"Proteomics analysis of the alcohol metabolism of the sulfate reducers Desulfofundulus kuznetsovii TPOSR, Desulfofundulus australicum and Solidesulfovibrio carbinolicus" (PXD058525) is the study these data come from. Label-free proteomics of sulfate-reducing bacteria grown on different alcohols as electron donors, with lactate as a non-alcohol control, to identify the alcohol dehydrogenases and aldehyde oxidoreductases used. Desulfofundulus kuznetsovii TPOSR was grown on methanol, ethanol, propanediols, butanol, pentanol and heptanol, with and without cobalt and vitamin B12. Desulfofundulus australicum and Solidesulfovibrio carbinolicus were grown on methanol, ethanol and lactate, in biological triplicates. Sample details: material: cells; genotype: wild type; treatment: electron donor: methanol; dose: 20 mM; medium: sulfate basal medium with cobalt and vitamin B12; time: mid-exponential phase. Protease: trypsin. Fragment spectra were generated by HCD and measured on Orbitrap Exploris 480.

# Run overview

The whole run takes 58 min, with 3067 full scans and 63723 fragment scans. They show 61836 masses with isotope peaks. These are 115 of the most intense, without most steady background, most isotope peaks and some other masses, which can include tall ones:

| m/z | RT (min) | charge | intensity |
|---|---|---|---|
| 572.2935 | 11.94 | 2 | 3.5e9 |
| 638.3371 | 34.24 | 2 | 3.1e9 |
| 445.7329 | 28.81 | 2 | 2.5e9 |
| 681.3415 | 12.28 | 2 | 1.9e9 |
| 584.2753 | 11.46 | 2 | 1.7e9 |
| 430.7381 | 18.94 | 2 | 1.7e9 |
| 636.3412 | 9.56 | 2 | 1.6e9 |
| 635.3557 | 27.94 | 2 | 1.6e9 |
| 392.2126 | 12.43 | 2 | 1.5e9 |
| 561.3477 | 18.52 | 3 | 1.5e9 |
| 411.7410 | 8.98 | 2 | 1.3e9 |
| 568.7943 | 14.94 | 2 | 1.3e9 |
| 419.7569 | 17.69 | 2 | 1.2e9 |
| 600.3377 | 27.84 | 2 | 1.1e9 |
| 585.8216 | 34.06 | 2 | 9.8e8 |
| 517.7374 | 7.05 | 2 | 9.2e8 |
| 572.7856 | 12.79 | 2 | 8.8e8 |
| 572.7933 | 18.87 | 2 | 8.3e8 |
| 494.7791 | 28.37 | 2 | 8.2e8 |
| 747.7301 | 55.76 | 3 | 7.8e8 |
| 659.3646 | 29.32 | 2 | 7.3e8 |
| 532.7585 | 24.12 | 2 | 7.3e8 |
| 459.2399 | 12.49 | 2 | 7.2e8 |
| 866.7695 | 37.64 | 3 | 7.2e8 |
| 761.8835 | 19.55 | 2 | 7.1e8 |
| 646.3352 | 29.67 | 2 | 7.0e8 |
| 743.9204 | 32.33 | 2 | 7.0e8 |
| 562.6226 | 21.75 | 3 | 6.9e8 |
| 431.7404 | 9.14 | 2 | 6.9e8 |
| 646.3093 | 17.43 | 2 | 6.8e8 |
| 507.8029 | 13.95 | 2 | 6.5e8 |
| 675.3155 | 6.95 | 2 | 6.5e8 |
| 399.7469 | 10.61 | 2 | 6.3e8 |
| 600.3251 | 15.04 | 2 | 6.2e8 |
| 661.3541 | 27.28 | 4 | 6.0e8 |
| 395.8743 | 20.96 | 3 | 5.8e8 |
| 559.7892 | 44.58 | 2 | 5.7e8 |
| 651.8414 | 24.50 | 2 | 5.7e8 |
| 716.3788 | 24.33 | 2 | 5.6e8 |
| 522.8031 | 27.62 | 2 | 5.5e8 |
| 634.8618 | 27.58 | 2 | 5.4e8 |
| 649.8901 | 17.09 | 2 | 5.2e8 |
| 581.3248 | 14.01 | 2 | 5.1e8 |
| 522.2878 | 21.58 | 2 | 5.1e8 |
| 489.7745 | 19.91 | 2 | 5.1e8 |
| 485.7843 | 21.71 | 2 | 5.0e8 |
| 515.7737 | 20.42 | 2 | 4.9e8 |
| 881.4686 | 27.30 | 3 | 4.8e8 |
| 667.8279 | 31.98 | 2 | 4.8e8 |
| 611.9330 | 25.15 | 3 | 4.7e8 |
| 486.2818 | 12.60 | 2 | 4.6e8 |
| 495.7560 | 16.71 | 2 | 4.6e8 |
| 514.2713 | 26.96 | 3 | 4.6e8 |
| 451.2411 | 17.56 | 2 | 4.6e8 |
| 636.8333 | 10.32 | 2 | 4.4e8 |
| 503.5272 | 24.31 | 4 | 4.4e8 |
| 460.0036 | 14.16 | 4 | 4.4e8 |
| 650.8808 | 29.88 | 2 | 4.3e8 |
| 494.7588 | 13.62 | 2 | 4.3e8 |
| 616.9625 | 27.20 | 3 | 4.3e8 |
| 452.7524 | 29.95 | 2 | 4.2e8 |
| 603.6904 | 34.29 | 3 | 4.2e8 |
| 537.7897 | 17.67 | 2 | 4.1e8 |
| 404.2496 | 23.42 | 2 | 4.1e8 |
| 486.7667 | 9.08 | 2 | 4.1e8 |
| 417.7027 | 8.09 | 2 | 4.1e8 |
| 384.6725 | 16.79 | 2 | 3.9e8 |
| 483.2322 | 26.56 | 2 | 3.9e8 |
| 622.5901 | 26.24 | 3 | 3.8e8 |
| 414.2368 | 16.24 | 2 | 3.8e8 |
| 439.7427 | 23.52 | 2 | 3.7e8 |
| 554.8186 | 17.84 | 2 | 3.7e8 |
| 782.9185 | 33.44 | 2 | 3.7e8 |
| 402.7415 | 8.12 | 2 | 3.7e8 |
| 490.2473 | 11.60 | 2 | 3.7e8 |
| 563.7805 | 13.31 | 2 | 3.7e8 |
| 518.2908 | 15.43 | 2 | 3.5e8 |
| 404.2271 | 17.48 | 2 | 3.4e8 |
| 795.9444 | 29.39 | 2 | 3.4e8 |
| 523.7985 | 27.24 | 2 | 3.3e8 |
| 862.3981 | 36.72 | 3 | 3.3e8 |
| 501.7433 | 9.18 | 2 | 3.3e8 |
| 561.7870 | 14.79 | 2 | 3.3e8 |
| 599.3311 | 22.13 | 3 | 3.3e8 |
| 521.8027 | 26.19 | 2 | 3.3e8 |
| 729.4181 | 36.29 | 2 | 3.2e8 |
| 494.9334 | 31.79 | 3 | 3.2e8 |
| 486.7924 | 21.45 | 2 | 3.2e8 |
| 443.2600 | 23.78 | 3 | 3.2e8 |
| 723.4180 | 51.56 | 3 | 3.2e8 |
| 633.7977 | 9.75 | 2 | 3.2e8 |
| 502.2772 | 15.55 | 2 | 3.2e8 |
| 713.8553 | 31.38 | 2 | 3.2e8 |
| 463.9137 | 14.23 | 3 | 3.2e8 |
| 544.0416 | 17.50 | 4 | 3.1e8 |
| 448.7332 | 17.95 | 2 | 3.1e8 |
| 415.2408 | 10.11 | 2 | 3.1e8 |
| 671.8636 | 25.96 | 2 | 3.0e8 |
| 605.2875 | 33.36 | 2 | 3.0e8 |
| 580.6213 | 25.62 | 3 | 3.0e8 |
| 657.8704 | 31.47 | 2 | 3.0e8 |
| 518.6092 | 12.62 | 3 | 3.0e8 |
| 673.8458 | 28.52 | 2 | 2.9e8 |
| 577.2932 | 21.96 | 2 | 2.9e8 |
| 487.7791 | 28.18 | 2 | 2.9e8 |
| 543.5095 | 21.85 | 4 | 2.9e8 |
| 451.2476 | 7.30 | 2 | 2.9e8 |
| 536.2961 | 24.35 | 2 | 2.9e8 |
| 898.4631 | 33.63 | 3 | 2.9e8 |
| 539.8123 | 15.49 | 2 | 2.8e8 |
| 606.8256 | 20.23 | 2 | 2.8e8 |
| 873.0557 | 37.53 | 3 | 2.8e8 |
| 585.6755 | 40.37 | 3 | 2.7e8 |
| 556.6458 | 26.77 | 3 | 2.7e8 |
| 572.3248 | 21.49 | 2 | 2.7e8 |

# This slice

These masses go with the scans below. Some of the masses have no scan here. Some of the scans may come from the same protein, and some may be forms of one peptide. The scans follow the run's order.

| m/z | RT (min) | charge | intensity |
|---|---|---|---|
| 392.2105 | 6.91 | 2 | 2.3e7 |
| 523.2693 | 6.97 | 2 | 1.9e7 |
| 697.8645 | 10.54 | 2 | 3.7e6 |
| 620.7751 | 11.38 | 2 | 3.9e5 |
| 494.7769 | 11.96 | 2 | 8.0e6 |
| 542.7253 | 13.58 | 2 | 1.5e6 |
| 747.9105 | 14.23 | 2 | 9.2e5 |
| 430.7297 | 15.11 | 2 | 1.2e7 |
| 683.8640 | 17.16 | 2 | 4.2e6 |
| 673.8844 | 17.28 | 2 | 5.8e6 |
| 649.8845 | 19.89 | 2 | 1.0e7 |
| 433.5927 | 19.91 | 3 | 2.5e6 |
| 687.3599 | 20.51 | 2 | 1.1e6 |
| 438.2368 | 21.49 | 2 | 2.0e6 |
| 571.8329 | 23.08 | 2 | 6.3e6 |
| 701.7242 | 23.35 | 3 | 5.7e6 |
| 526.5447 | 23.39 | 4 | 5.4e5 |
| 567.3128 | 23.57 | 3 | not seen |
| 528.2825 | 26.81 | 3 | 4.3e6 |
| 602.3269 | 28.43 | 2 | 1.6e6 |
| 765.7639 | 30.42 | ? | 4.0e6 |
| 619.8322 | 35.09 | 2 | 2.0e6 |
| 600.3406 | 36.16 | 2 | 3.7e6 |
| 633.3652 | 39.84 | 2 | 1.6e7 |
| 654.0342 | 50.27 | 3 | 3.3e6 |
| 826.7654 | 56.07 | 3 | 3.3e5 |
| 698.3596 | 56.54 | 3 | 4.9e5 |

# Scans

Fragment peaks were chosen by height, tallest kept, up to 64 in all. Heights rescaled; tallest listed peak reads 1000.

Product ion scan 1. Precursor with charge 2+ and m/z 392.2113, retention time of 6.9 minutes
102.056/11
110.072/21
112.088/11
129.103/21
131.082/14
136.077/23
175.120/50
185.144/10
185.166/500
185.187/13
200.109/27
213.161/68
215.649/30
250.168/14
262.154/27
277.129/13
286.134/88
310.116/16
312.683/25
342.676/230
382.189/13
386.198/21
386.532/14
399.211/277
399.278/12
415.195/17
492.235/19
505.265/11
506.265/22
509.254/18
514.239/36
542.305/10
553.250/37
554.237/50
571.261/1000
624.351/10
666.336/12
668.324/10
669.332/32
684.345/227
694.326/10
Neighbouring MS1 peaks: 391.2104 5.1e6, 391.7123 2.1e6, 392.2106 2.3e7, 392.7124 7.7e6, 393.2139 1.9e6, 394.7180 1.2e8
Proposed sequence: VIGDHSR
P(correct): 0.99
Source protein: Alanine--tRNA ligase (alaS, A0A4P6HHZ8, Solidesulfovibrio carbinolicus)
Peak identities: immonium H at 110.072, immonium R-NH3 at 112.088, y1 at 175.120, a2 at 185.166, b2 at 213.161, y2 at 262.154, y5-H2O^2 at 277.129, y5^2 at 286.134, int. GDH at 310.116, y6^2 at 342.676, y3-NH3 at 382.189, y3 at 399.211, y4 at 514.239, y5-H2O at 553.250, y5-NH3 at 554.237, y5 at 571.261, y6-H2O at 666.336, y6 at 684.345

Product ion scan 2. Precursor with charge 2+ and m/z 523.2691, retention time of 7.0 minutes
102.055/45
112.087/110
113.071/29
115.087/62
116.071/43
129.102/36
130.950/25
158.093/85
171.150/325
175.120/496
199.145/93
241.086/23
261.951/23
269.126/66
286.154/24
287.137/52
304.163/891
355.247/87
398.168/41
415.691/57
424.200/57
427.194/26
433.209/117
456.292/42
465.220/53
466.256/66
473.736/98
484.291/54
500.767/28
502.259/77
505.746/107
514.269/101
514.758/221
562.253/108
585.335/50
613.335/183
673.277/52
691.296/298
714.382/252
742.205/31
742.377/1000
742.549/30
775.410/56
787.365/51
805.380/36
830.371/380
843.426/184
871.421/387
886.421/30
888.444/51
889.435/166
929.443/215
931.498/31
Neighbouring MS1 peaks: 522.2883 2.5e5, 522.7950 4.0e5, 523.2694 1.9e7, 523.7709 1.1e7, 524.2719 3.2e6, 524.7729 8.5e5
Proposed sequence: VVREEEER
P(correct): 0.99
Source protein: Alanine--tRNA ligase (alaS, A0A4P6HHZ8, Solidesulfovibrio carbinolicus)
Peak identities: immonium E at 102.055, immonium R-NH3 at 112.087, y1-NH3 at 158.093, a2 at 171.150, y1 at 175.120, b2 at 199.145, y2-H2O at 286.154, y2-NH3 at 287.137, y2 at 304.163, b3 at 355.247, y6-NH3^2 at 415.691, y6^2 at 424.200, y3 at 433.209, y7-NH3^2 at 465.220, y7^2 at 473.736, b4 at 484.291, prec-H2O^2 at 514.269, prec-NH3^2 at 514.758, y4 at 562.253, a5 at 585.335, b5 at 613.335, y5-H2O at 673.277, y5 at 691.296, a6 at 714.382, b6 at 742.377, y6-NH3 at 830.371, a7 at 843.426, b7 at 871.421, y7-NH3 at 929.443

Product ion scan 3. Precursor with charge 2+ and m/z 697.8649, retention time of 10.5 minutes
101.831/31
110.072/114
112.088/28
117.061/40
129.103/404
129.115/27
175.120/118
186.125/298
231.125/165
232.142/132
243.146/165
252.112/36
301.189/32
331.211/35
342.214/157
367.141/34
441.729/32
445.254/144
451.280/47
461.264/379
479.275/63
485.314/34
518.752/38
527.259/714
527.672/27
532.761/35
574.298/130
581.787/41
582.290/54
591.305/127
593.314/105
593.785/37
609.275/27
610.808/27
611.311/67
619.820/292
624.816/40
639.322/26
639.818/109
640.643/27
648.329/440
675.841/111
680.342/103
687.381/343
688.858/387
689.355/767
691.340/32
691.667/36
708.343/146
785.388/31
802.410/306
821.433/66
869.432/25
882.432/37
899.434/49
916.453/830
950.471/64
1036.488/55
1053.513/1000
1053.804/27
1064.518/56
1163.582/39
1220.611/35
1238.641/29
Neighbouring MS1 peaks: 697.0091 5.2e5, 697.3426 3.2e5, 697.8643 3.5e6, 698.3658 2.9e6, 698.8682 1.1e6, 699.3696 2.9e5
Proposed sequence: VGGKHNDLENVGR
P(correct): 0.99
Source protein: Alanine--tRNA ligase (alaS, A0A4P6HHZ8, Solidesulfovibrio carbinolicus)
Peak identities: immonium H at 110.072, immonium R-NH3 at 112.088, a2 at 129.103, immonium R at 129.115, y1 at 175.120, a3 at 186.125, y2 at 232.142, int. GGK at 243.146, int. HN at 252.112, y3 at 331.211, b4 at 342.214, int. HND at 367.141, y4 at 445.254, a5 at 451.280, b5-H2O at 461.264, b5 at 479.275, y9-NH3^2 at 518.752, y9^2 at 527.259, b10^2 at 532.761, y5 at 574.298, b11^2 at 582.290, y10^2 at 591.305, b6 at 593.314, b12^2 at 610.808, y11-NH3^2 at 611.311, y11^2 at 619.820, y12-H2O^2 at 639.322, y12-NH3^2 at 639.818, y12^2 at 648.329, y6 at 687.381, prec-H2O^2 at 688.858, prec-NH3^2 at 689.355, b7 at 708.343, y7-NH3 at 785.388, y7 at 802.410, b8 at 821.433, y8-NH3 at 899.434, y8 at 916.453, b9 at 950.471, y9-NH3 at 1036.488, y9 at 1053.513, b10 at 1064.518, b11 at 1163.582, b12 at 1220.611, y11 at 1238.641

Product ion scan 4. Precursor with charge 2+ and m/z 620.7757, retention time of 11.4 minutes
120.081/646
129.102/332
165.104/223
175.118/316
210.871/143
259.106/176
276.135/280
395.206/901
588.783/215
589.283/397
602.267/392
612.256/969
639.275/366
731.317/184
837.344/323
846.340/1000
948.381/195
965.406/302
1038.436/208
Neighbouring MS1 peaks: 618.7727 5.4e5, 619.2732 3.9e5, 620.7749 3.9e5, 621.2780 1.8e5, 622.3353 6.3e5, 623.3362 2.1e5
Proposed sequence: RGMAADEDGYR
P(correct): 0.90
Source protein: Alanine--tRNA ligase (alaS, A0A4P6HHZ8, Solidesulfovibrio carbinolicus)
Peak identities: y1 at 175.118, y3 at 395.206, b6 at 602.267, prec-NH3^2 at 612.256, y5 at 639.275, b7 at 731.317, b8 at 846.340

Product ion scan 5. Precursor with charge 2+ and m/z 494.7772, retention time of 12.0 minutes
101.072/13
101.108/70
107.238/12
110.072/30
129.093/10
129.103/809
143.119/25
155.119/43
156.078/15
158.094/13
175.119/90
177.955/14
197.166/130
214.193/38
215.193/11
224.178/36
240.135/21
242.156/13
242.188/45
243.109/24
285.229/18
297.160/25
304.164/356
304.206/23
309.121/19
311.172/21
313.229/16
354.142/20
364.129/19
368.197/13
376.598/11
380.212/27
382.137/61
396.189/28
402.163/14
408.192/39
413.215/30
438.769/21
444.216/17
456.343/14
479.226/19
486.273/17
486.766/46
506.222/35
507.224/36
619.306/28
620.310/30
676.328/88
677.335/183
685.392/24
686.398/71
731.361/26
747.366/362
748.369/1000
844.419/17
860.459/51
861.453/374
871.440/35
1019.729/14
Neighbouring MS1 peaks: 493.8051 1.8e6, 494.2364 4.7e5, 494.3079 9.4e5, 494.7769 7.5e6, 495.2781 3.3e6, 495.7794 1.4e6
Proposed sequence: KIAGLSDER
P(correct): 0.99
Source protein: Alanine--tRNA ligase (alaS, A0A4P6HHZ8, Solidesulfovibrio carbinolicus)
Peak identities: a1 at 101.108, y1-NH3 at 158.094, y1 at 175.119, a2 at 214.193, b2-H2O at 224.178, b2 at 242.188, a3 at 285.229, y2 at 304.164, b3 at 313.229, y3-NH3 at 402.163, y4 at 506.222, y5 at 619.306, y6 at 676.328, b7 at 685.392, y7 at 747.366, y8 at 860.459

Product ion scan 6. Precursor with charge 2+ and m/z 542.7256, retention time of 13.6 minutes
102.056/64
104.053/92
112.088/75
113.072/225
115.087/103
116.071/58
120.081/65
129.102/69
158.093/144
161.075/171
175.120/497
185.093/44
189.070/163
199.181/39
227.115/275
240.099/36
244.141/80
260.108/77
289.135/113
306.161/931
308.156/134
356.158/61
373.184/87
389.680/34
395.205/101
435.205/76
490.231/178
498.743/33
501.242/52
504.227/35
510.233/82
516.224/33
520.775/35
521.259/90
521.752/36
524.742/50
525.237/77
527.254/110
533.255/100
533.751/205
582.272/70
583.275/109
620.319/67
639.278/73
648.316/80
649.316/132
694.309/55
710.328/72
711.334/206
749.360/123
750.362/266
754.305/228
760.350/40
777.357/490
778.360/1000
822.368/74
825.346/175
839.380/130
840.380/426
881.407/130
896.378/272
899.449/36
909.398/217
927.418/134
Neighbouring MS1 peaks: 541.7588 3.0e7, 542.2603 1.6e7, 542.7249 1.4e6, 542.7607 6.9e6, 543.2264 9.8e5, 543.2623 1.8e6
Relative to scan 4, this peptide measures about 156.10 Da lighter. Shared peaks include scan 4's y1, y3 and y5.
Proposed sequence: GMAADEDGYR
P(correct): 0.99
Source protein: Alanine--tRNA ligase (alaS, A0A4P6HHZ8, Solidesulfovibrio carbinolicus)
Peak identities: immonium E at 102.056, immonium M at 104.053, immonium R-NH3 at 112.088, y1-NH3 at 158.093, a2 at 161.075, y1 at 175.120, b2 at 189.070, b3 at 260.108, y3 at 395.205, y4 at 510.233, y5 at 639.278, y6 at 754.305, y7 at 825.346, y8 at 896.378
Probably co-isolated: SREQFEMR [z=2] - b2 at 244.141, y2 at 306.161, b3 at 373.184, y3 at 435.205, b4 at 501.242, y4 at 582.272, b5 at 648.316, y5 at 710.328, b6 at 777.357, y6 at 839.380

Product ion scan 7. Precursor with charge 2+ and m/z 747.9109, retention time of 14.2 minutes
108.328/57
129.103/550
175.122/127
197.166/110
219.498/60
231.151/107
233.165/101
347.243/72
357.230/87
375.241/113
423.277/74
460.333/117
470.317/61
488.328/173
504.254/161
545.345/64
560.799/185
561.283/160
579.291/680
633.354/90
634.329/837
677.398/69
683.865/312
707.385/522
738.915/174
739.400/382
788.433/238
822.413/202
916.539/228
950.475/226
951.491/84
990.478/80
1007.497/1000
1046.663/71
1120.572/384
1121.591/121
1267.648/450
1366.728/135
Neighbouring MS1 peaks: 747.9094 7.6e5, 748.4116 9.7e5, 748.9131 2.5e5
Proposed sequence: KVFLGQDKPGYSR
P(correct): 0.99
Source protein: Alanine--tRNA ligase (alaS, A0A4P6HHZ8, Solidesulfovibrio carbinolicus)
Peak identities: y1 at 175.122, a3 at 347.243, b3-H2O at 357.230, b3 at 375.241, a4 at 460.333, b4-H2O at 470.317, b4 at 488.328, y9^2 at 504.254, b5 at 545.345, y10^2 at 560.799, y5-H2O at 561.283, y5 at 579.291, y11^2 at 634.329, y12^2 at 683.865, y6 at 707.385, prec-H2O^2 at 738.915, prec-NH3^2 at 739.400, b7 at 788.433, y7 at 822.413, b8 at 916.539, y8 at 950.475, y9-NH3 at 990.478, y9 at 1007.497, y10 at 1120.572, y11 at 1267.648, y12 at 1366.728

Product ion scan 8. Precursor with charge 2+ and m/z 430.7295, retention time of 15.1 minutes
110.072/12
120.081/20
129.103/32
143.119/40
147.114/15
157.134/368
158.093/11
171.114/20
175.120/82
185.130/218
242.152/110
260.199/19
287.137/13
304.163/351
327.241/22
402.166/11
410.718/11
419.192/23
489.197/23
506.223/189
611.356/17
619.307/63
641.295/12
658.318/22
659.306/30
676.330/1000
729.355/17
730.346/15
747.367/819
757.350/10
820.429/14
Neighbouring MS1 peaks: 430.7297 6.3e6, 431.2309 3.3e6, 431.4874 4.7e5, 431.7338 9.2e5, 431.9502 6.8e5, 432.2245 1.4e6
Against scan 5, the neutral mass is about 128.10 Da lighter. Shared peaks include that scan's y1, y2, y4, y5, y6 and y7. Moved by the same mass: scan 5's b3 to 185.130 (b2 here).
Proposed sequence: IAGLSDER
P(correct): 0.99
Source protein: Alanine--tRNA ligase (alaS, A0A4P6HHZ8, Solidesulfovibrio carbinolicus)
Peak identities: int. GL-CO at 143.119, a2 at 157.134, y1-NH3 at 158.093, int. GL at 171.114, y1 at 175.120, b2 at 185.130, b3 at 242.152, y2-NH3 at 287.137, y2 at 304.163, y3-NH3 at 402.166, y3 at 419.192, y4-NH3 at 489.197, y4 at 506.223, y5 at 619.307, y6-H2O at 658.318, y6-NH3 at 659.306, y6 at 676.330, y7-H2O at 729.355, y7-NH3 at 730.346, y7 at 747.367

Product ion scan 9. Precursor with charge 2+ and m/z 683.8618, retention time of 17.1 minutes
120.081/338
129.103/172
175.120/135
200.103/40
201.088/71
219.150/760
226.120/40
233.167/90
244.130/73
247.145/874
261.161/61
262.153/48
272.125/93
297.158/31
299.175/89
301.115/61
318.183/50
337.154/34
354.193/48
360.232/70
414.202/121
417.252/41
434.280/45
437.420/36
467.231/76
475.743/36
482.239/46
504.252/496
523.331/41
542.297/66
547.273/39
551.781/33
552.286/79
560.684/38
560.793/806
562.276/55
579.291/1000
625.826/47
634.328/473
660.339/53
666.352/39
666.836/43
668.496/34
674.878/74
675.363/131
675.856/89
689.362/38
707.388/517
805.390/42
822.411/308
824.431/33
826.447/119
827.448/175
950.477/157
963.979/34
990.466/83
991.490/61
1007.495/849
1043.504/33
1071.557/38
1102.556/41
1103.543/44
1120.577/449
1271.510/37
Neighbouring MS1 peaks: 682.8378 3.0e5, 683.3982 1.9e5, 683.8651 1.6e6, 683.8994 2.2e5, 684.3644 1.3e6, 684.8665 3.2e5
Relative to scan 7, the neutral mass is about 128.10 Da lighter. Recurring here: scan 7's y6, y7, y8, y9, y9^2, y10, y10^2 and y11^2. Moved by the same mass: that scan's b3 to 247.145 (b2 here), b4 to 360.232 (b3 here), b5 to 417.252 (b4 here), b7 to 660.339 (b6 here).
Proposed sequence: VFLGQDKPGYSR
P(correct): 0.99
Source protein: Alanine--tRNA ligase (alaS, A0A4P6HHZ8, Solidesulfovibrio carbinolicus)
Peak identities: immonium F at 120.081, y1 at 175.120, a2 at 219.150, int. FL-CO at 233.167, int. DK at 244.130, b2 at 247.145, int. FL at 261.161, y2 at 262.153, int. LGQ at 299.175, int. GQD at 301.115, int. FLG at 318.183, y6^2 at 354.193, b3 at 360.232, int. LGQD at 414.202, b4 at 417.252, y8-NH3^2 at 467.231, y8^2 at 475.743, y4 at 482.239, y9^2 at 504.252, y10^2 at 560.793, y5 at 579.291, y11^2 at 634.328, b6 at 660.339, y6 at 707.388, y7-NH3 at 805.390, y7 at 822.411, y8 at 950.477, y9-NH3 at 990.466, y9 at 1007.495, y10 at 1120.577

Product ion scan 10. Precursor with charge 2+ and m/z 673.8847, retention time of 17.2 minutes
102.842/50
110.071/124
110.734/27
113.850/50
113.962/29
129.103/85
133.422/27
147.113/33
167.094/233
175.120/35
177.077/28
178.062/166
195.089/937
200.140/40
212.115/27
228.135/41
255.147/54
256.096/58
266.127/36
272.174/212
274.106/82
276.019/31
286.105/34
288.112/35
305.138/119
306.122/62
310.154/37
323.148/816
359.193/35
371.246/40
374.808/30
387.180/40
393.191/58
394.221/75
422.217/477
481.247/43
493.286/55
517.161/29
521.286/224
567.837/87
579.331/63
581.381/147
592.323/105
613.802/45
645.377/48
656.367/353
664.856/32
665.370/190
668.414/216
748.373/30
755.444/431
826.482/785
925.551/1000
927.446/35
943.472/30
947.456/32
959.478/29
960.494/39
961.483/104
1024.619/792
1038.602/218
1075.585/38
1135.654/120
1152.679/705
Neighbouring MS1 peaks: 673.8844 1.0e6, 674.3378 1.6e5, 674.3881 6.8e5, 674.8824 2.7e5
Proposed sequence: GHQVVASSPLVPR
P(correct): 0.99
Source protein: Alanine--tRNA ligase (alaS, A0A4P6HHZ8, Solidesulfovibrio carbinolicus)
Peak identities: immonium H at 110.071, a2 at 167.094, y1 at 175.120, b2-H2O at 177.077, b2 at 195.089, int. QV-CO at 200.140, int. QV at 228.135, y2-NH3 at 255.147, int. HQ at 266.127, y2 at 272.174, b3-H2O at 305.138, b3-NH3 at 306.122, b3 at 323.148, y3 at 371.246, a4 at 394.221, b4 at 422.217, b5 at 521.286, y11-H2O^2 at 567.837, y5 at 581.381, b6 at 592.323, y12^2 at 645.377, prec-NH3^2 at 665.370, y6 at 668.414, b8-H2O at 748.373, y7 at 755.444, y8 at 826.482, y9 at 925.551, y10 at 1024.619, y11-NH3 at 1135.654, y11 at 1152.679

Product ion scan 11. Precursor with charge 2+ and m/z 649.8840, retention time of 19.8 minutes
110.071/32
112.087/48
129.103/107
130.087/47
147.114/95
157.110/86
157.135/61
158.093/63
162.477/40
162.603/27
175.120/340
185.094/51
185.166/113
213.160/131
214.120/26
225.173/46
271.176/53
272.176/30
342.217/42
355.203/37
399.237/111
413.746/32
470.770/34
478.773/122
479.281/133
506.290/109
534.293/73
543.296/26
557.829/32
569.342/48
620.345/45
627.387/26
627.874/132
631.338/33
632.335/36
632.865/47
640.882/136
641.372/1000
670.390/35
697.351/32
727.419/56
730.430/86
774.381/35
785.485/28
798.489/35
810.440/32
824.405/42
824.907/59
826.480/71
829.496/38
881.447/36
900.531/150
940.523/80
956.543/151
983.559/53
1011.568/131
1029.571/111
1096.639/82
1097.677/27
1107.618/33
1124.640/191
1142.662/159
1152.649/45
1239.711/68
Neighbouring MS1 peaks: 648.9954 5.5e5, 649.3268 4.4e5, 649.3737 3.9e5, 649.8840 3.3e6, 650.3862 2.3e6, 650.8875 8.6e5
Proposed sequence: RIEAVTGVNALR
P(correct): 0.99
Source protein: Alanine--tRNA ligase (alaS, A0A4P6HHZ8, Solidesulfovibrio carbinolicus)
Peak identities: immonium R-NH3 at 112.087, y1-H2O at 157.110, y1-NH3 at 158.093, y1 at 175.120, int. VN at 214.120, y2-NH3 at 271.176, y3-NH3 at 342.217, b7-H2O^2 at 355.203, b3 at 399.237, b8^2 at 413.746, b9^2 at 470.770, b10^2 at 506.290, b5 at 569.342, prec-H2O^2 at 640.882, prec-NH3^2 at 641.372, b6 at 670.390, b7 at 727.419, y7 at 730.430, a8 at 798.489, b8 at 826.480, y8 at 829.496, y9 at 900.531, b9 at 940.523, b10 at 1011.568, y10 at 1029.571, b11-NH3 at 1107.618, b11 at 1124.640, y11 at 1142.662

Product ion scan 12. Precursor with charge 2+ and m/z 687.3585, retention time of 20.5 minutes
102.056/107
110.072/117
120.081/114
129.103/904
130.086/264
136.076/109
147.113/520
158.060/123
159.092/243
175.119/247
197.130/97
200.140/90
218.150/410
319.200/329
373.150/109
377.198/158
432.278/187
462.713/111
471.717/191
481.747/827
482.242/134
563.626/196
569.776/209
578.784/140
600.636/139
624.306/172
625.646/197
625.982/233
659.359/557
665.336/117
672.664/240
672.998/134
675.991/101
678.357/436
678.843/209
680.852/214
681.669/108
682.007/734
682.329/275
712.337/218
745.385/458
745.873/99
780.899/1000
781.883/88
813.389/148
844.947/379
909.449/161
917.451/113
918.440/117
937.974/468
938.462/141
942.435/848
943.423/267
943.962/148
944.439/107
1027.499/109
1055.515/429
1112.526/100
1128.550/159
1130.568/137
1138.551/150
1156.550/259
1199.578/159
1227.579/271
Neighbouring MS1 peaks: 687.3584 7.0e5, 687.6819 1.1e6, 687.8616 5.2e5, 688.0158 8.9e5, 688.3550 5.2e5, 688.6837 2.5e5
Proposed sequence: SRFTGYTELTAK
P(correct): 0.99
Source protein: Alanine--tRNA ligase (alaS, A0A4P6HHZ8, Solidesulfovibrio carbinolicus)
Peak identities: immonium E at 102.056, immonium F at 120.081, y1-H2O at 129.103, y1-NH3 at 130.086, immonium Y at 136.076, y1 at 147.113, y2-H2O at 200.140, y2 at 218.150, y3 at 319.200, y4 at 432.278, b8-H2O^2 at 462.713, b8^2 at 471.717, b10-H2O^2 at 569.776, b10^2 at 578.784, prec-H2O^2 at 678.357, prec-NH3^2 at 678.843, b6 at 712.337, b7 at 813.389, b8 at 942.435, b9 at 1055.515, y10 at 1130.568, b10-H2O at 1138.551, b10 at 1156.550, b11 at 1227.579

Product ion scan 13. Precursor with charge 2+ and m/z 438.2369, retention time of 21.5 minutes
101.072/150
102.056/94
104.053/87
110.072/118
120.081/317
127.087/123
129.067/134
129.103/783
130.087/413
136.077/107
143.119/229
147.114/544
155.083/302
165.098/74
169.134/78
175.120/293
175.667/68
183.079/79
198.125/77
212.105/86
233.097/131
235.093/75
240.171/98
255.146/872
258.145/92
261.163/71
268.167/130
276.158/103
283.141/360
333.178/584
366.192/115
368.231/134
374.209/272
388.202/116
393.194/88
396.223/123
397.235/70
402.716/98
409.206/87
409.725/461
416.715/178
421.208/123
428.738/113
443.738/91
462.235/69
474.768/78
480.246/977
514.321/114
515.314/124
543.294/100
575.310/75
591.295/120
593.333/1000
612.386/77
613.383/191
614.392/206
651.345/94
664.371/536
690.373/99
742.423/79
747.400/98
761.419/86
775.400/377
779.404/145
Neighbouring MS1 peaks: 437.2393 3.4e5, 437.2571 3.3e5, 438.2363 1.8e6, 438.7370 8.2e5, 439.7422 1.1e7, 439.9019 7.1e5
Proposed sequence: GAT(-h2o)ALFGEK
P(correct): 0.90
Source protein: Alanine--tRNA ligase (alaS, A0A4P6HHZ8, Solidesulfovibrio carbinolicus)
Peak identities: a2 at 101.072, immonium E at 102.056, immonium F at 120.081, int. AT(-h2o)-CO at 127.087, b2 at 129.067, y1-H2O at 129.103, y1-NH3 at 130.087, y1 at 147.114, int. AT(-h2o) at 155.083, b3 at 212.105, a4 at 255.146, y2-H2O at 258.145, int. LF at 261.163, int. T(-h2o)AL at 268.167, y2 at 276.158, b4 at 283.141, y3 at 333.178, a5 at 368.231, y7^2 at 374.209, b5 at 396.223, y8^2 at 409.725, y4-H2O at 462.235, y4 at 480.246, b6 at 543.294, y5 at 593.333, y6 at 664.371, y7 at 747.400

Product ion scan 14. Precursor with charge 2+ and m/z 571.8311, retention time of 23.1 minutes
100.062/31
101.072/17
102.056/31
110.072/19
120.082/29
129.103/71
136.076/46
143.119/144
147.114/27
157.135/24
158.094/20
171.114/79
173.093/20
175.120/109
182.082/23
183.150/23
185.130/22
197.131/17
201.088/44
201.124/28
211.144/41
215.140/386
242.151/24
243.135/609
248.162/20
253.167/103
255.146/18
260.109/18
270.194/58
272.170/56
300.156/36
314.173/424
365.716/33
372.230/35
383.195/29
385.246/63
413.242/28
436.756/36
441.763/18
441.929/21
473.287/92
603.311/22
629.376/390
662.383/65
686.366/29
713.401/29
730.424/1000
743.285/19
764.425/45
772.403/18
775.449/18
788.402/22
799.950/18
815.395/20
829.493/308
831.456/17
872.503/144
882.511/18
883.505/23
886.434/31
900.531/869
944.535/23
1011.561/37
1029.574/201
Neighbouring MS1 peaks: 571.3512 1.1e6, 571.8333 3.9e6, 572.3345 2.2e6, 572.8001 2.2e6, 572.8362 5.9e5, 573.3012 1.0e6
Relative to scan 11, this peptide measures about 156.11 Da lighter. Shared peaks include that scan's y1, y7, y8, y9 and y10. Moved by the same mass: that scan's b3 to 243.135 (b2 here), b5 to 413.242 (b4 here).
Proposed sequence: IEAVTGVNALR
P(correct): 0.99
Source protein: Alanine--tRNA ligase (alaS, A0A4P6HHZ8, Solidesulfovibrio carbinolicus)
Peak identities: immonium E at 102.056, int. AV-CO at 143.119, int. AL-CO at 157.135, y1-NH3 at 158.094, int. AV at 171.114, int. EA-CO at 173.093, y1 at 175.120, int. AL at 185.130, int. EA at 201.088, int. VT at 201.124, a2 at 215.140, b2 at 243.135, y2-H2O at 270.194, int. EAV at 300.156, b3 at 314.173, y7^2 at 365.716, a4 at 385.246, b4 at 413.242, y9-H2O^2 at 441.763, y4 at 473.287, y6 at 629.376, y7-NH3 at 713.401, y7 at 730.424, y8 at 829.493, y9-NH3 at 883.505, y9 at 900.531, y10-H2O at 1011.561, y10 at 1029.574

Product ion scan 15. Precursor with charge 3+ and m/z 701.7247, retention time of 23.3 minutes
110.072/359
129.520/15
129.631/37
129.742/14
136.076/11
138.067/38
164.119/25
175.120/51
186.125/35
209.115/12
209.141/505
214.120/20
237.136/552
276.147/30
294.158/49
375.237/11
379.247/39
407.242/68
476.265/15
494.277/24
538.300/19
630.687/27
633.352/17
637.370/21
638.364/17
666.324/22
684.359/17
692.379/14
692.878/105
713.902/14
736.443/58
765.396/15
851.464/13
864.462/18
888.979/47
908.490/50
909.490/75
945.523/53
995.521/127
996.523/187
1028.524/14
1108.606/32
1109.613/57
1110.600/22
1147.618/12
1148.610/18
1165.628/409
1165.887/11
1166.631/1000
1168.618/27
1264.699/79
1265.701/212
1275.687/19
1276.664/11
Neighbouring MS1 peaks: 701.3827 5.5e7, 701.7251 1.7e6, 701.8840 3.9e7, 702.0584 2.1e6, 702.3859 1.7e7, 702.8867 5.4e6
Proposed sequence: NVLGGHVNQAGSLVTPDRLR
P(correct): 0.90
Source protein: Alanine--tRNA ligase (alaS, A0A4P6HHZ8, Solidesulfovibrio carbinolicus)
Peak identities: immonium H at 110.072, y1 at 175.120, a2 at 186.125, b2 at 214.120, y18^3 at 630.687, y13^2 at 713.902, y16-H2O^2 at 851.464, y17^2 at 888.979, b18^2 at 908.490, y18^2 at 945.523
Probably co-isolated: HVGLSGDVVYTVR [z=2] - b2 at 237.136, b3 at 294.158, y3 at 375.237, b4 at 407.242, b5 at 494.277, y4 at 538.300, y5 at 637.370, b7 at 666.324, y6 at 736.443, b8 at 765.396, b9 at 864.462, y9 at 995.521, y10 at 1108.606, y11 at 1165.628, y12 at 1264.699

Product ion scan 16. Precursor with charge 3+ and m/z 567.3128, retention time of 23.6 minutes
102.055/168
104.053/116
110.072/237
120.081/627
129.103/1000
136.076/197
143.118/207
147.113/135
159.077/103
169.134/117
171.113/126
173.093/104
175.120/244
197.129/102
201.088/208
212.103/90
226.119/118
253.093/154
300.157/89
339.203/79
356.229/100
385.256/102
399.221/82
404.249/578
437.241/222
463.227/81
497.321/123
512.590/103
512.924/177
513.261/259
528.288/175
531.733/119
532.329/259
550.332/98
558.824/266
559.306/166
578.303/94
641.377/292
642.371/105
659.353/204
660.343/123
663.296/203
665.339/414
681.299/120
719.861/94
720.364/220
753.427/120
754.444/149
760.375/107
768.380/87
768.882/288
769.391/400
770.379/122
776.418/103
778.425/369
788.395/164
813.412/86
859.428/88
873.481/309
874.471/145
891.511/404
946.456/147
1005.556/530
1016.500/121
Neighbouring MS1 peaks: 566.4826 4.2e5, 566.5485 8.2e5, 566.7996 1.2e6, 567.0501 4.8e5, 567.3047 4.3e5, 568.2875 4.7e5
Proposed sequence: SRVNALISAEGQAVER
P(correct): 0.90
Source protein: Alanine--tRNA ligase (alaS, A0A4P6HHZ8, Solidesulfovibrio carbinolicus)
Peak identities: immonium E at 102.055, y1 at 175.120, b5 at 528.288, y11-NH3^2 at 578.303, b6 at 641.377, y6 at 659.353, y14-NH3^2 at 720.364, b7 at 754.444, y7-H2O at 770.379, y7 at 788.395, y8 at 859.428, y9 at 946.456

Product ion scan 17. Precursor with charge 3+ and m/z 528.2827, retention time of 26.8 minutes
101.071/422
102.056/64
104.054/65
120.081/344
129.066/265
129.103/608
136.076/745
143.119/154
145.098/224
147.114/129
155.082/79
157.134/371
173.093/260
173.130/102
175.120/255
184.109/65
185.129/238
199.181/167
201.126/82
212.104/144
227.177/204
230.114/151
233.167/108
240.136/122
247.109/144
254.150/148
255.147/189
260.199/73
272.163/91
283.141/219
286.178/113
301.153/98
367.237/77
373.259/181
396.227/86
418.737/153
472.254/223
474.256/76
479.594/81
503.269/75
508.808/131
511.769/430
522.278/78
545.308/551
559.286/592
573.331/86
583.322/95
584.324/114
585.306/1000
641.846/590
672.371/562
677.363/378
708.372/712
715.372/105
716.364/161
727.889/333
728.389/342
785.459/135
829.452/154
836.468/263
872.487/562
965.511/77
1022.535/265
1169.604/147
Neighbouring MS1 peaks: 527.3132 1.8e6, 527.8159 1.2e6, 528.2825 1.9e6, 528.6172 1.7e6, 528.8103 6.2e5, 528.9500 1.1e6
Proposed sequence: GATALFGEKYGDVVR
P(correct): 0.99
Source protein: Alanine--tRNA ligase (alaS, A0A4P6HHZ8, Solidesulfovibrio carbinolicus)
Peak identities: a2 at 101.071, immonium E at 102.056, immonium F at 120.081, b2 at 129.066, immonium Y at 136.076, int. AT-CO at 145.098, int. AT-H2O at 155.082, int. AT at 173.093, y1 at 175.120, b3-H2O at 212.104, b3 at 230.114, b4-H2O at 283.141, int. TAL at 286.178, b4 at 301.153, y3 at 373.259, b5-H2O at 396.227, y7^2 at 418.737, y8-H2O^2 at 474.256, y9^2 at 511.769, prec-H2O^3 at 522.278, y5 at 545.308, y10^2 at 585.306, y11^2 at 641.846, y12^2 at 677.363, y6 at 708.372, y13^2 at 727.889, y13^2 isotope at 728.389, y7 at 836.468, y8 at 965.511, y9 at 1022.535, y10 at 1169.604
Probably co-isolated: ALSLLSPAER [z=2] - b2 at 185.129, b3 at 272.163, y4 at 472.254, y5 at 559.286, y6 at 672.371, y7 at 785.459, y8 at 872.487

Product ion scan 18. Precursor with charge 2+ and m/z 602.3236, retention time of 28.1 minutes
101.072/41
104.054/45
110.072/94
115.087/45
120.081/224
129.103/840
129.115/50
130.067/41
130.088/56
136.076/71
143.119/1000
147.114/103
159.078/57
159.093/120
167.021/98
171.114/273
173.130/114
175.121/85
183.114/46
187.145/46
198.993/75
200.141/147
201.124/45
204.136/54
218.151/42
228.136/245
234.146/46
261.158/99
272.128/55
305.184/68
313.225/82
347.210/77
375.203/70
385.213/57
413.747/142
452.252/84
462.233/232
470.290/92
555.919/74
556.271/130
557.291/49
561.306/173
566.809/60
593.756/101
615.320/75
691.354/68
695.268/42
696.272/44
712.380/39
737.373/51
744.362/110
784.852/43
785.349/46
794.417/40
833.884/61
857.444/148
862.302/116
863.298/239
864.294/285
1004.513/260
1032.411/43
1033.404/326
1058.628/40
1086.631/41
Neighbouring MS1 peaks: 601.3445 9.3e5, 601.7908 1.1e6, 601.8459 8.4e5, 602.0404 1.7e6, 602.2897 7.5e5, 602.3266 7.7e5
Proposed sequence: AKFLEYFASK
P(correct): 0.90
Source protein: Alanine--tRNA ligase (alaS, A0A4P6HHZ8, Solidesulfovibrio carbinolicus)
Peak identities: immonium F at 120.081, y1-H2O at 129.103, y1-NH3 at 130.088, immonium Y at 136.076, y1 at 147.114, b2-NH3 at 183.114, b2 at 200.141, y2 at 234.146, y3 at 305.184, b3 at 347.210, y4 at 452.252, y9^2 at 566.809, y5 at 615.320, y6 at 744.362, y7 at 857.444, y8 at 1004.513

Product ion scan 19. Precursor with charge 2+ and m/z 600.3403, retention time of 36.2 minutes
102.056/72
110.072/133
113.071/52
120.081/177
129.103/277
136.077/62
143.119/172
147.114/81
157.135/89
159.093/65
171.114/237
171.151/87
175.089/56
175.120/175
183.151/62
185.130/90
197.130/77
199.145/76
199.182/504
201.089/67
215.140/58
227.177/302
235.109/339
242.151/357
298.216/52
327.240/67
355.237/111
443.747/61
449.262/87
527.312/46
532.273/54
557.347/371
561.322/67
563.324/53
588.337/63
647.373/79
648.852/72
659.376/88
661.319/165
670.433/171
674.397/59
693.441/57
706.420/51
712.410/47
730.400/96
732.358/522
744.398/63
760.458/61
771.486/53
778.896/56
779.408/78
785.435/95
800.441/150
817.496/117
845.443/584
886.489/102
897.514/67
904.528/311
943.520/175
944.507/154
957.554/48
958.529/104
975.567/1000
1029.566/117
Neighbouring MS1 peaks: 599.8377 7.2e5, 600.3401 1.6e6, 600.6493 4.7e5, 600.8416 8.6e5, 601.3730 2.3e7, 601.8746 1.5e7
Proposed sequence: GLAILAEELDR
P(correct): 0.99
Source protein: Alanine--tRNA ligase (alaS, A0A4P6HHZ8, Solidesulfovibrio carbinolicus)
Peak identities: immonium E at 102.056, a2 at 143.119, b2 at 171.114, y1 at 175.120, b3 at 242.151, int. LAI at 298.216, a4 at 327.240, b4 at 355.237, y4 at 532.273, y5 at 661.319, y6 at 732.358, y7 at 845.443, y8 at 958.529, y9 at 1029.566

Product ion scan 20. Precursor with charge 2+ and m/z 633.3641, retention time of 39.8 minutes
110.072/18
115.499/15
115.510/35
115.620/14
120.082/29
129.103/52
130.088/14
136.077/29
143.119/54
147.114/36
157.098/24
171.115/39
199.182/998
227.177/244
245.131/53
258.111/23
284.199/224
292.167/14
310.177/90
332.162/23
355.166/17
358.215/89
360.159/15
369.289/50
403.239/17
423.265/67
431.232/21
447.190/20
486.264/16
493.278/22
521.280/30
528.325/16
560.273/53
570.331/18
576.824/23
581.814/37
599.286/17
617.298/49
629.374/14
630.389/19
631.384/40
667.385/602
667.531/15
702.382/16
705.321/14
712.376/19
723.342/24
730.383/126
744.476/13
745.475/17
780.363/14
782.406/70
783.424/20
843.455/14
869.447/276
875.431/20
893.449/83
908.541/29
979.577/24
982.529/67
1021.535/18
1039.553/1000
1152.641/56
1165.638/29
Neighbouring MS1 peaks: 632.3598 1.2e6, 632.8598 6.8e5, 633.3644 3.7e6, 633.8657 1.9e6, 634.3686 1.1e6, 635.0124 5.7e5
Proposed sequence: LIGLSDPFLYK
P(correct): 0.99
Source protein: Alanine--tRNA ligase (alaS, A0A4P6HHZ8, Solidesulfovibrio carbinolicus)
Peak identities: immonium F at 120.082, y1-H2O at 129.103, y1-NH3 at 130.088, immonium Y at 136.077, int. IG-CO at 143.119, y1 at 147.114, int. IG at 171.115, a2 at 199.182, b2 at 227.177, int. PF at 245.131, b3 at 284.199, y2-H2O at 292.167, y2 at 310.177, int. PFL at 358.215, int. DPF at 360.159, y3 at 423.265, int. SDPF at 447.190, int. PFLY at 521.280, y4 at 570.331, y10^2 at 576.824, y5 at 667.385, y6 at 782.406, y7 at 869.447, y8 at 982.529, y9-H2O at 1021.535, y9 at 1039.553, y10 at 1152.641

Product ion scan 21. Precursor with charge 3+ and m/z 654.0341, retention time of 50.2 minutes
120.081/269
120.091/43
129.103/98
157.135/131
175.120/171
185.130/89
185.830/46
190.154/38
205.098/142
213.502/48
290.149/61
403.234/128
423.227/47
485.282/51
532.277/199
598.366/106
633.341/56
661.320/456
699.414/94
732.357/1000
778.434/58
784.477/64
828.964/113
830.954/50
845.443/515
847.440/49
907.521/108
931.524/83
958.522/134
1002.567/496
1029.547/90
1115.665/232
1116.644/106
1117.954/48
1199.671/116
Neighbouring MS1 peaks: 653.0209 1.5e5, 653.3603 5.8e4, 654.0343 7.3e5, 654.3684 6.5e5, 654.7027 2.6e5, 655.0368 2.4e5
Compared with scan 19, this peptide measures about 760.41 Da heavier. Recurring here: scan 19's y1, y4, y5, y6, y7 and y8. Moved by the same mass: that scan's b2 to 931.524 (b9 here), b3 to 1002.567 (b10 here), b4 to 1115.665 (b11 here).
Proposed sequence: FGVTLDKGLAILAEELDR
P(correct): 0.99
Source protein: Alanine--tRNA ligase (alaS, A0A4P6HHZ8, Solidesulfovibrio carbinolicus)
Peak identities: immonium F at 120.081, int. LA-CO at 157.135, y1 at 175.120, int. LA at 185.130, b2 at 205.098, y2 at 290.149, y3 at 403.234, y7^2 at 423.227, y4 at 532.277, y5 at 661.320, y6 at 732.357, y14^2 at 778.434, y15^2 at 828.964, y7 at 845.443, b9 at 931.524, y8 at 958.522, b10 at 1002.567, b11 at 1115.665, y11 at 1199.671

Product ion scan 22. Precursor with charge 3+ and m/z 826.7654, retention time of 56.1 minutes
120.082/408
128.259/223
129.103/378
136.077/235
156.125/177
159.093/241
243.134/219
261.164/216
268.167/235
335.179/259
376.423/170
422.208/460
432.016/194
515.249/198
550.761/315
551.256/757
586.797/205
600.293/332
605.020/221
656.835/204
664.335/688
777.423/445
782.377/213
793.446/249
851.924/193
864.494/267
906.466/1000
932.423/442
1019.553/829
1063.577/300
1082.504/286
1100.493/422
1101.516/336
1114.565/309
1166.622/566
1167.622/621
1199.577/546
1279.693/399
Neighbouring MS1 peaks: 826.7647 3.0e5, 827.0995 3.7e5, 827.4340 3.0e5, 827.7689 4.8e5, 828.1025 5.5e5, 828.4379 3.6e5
Proposed sequence: AWKGSGETDPAVLFLELLESGMK
P(correct): 0.99
Source protein: Alanine--tRNA ligase (alaS, A0A4P6HHZ8, Solidesulfovibrio carbinolicus)
Peak identities: immonium F at 120.082, y1-H2O at 129.103, immonium W at 159.093, int. LE at 243.134, int. LF at 261.164, int. PAV at 268.167, y3 at 335.179, y4 at 422.208, b10^2 at 515.249, b11^2 at 550.761, y5 at 551.256, b12^2 at 600.293, b13^2 at 656.835, y6 at 664.335, y7 at 777.423, y8 at 906.466, b9 at 932.423, y9 at 1019.553, b11-H2O at 1082.504, b11 at 1100.493, y10 at 1166.622, y10 isotope at 1167.622, b12 at 1199.577, y11 at 1279.693

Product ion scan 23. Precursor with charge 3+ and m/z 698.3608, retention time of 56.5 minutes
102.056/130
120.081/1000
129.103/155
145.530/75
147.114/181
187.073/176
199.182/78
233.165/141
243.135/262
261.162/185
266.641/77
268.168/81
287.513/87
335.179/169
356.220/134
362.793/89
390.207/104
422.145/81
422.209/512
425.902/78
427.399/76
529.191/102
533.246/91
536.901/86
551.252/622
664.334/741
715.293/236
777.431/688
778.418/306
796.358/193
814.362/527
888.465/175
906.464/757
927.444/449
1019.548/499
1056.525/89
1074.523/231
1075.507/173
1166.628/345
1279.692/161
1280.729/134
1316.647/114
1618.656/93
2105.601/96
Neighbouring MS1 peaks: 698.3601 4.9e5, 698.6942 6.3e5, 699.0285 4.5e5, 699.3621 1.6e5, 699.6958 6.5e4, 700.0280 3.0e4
Compared with scan 22, this peptide measures about 385.21 Da lighter. Shared peaks include that scan's y4, y5, y6, y7, y8, y9, y10 and y11. Shifted by that mass: scan 22's b11 to 715.293 (b8 here), b12 to 814.362 (b9 here).
Proposed sequence: GSGETDPAVLFLELLESGMK
P(correct): 0.99
Source protein: Alanine--tRNA ligase (alaS, A0A4P6HHZ8, Solidesulfovibrio carbinolicus)
Peak identities: immonium E at 102.056, immonium F at 120.081, y1-H2O at 129.103, y1 at 147.114, int. GE at 187.073, int. LF-CO at 233.165, int. LE at 243.135, int. LF at 261.162, int. PAV at 268.168, y3 at 335.179, int. LEL at 356.220, int. FLE at 390.207, y4 at 422.209, b6-H2O at 529.191, y5-H2O at 533.246, y5 at 551.252, y6 at 664.334, b8 at 715.293, y7 at 777.431, b9-H2O at 796.358, b9 at 814.362, y8-H2O at 888.465, y8 at 906.464, b10 at 927.444, y9 at 1019.548, b11 at 1074.523, y10 at 1166.628, y11 at 1279.692, b13 at 1316.647

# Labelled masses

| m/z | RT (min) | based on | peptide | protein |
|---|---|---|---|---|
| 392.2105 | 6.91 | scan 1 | VIGDHSR | alaS |
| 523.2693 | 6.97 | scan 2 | VVREEEER | alaS |
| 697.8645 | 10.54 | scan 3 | VGGKHNDLENVGR | alaS |
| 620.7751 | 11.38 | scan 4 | RGMAADEDGYR | alaS |
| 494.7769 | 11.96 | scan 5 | KIAGLSDER | alaS |
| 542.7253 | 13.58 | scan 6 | GMAADEDGYR | alaS |
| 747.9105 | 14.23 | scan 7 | KVFLGQDKPGYSR | alaS |
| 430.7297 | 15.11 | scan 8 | IAGLSDER | alaS |
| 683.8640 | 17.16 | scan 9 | VFLGQDKPGYSR | alaS |
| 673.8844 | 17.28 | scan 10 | GHQVVASSPLVPR | alaS |
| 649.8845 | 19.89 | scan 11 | RIEAVTGVNALR | alaS |
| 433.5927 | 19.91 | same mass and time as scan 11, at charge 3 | RIEAVTGVNALR | alaS |
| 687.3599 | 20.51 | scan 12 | SRFTGYTELTAK | alaS |
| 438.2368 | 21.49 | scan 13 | GAT(-h2o)ALFGEK | alaS |
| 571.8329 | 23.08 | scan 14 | IEAVTGVNALR | alaS |
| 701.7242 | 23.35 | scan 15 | NVLGGHVNQAGSLVTPDRLR | alaS |
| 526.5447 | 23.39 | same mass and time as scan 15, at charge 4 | NVLGGHVNQAGSLVTPDRLR | alaS |
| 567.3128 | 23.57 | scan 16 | SRVNALISAEGQAVER | alaS |
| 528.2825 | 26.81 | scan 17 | GATALFGEKYGDVVR | alaS |
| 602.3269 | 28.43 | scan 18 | AKFLEYFASK | alaS |
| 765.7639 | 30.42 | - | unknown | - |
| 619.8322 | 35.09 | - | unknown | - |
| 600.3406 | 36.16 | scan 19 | GLAILAEELDR | alaS |
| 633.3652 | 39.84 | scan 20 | LIGLSDPFLYK | alaS |
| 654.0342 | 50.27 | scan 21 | FGVTLDKGLAILAEELDR | alaS |
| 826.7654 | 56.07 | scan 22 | AWKGSGETDPAVLFLELLESGMK | alaS |
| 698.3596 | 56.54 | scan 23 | GSGETDPAVLFLELLESGMK | alaS |

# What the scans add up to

- Scans 1, 2, 3, 4, 5, 6, 7, 8, 9, 10, 11, 12, 13, 14, 15, 16, 17, 18, 19, 20, 21, 22 and 23: 23 peptides of Alanine--tRNA ligase (alaS, A0A4P6HHZ8, Solidesulfovibrio carbinolicus). These scans cover residues 9-31, 48-60, 70-82, 142-150, 278-284, 318-328, 354-379, 414-424, 437-487, 582-601, 646-660 and 700-711 of its 880 residues.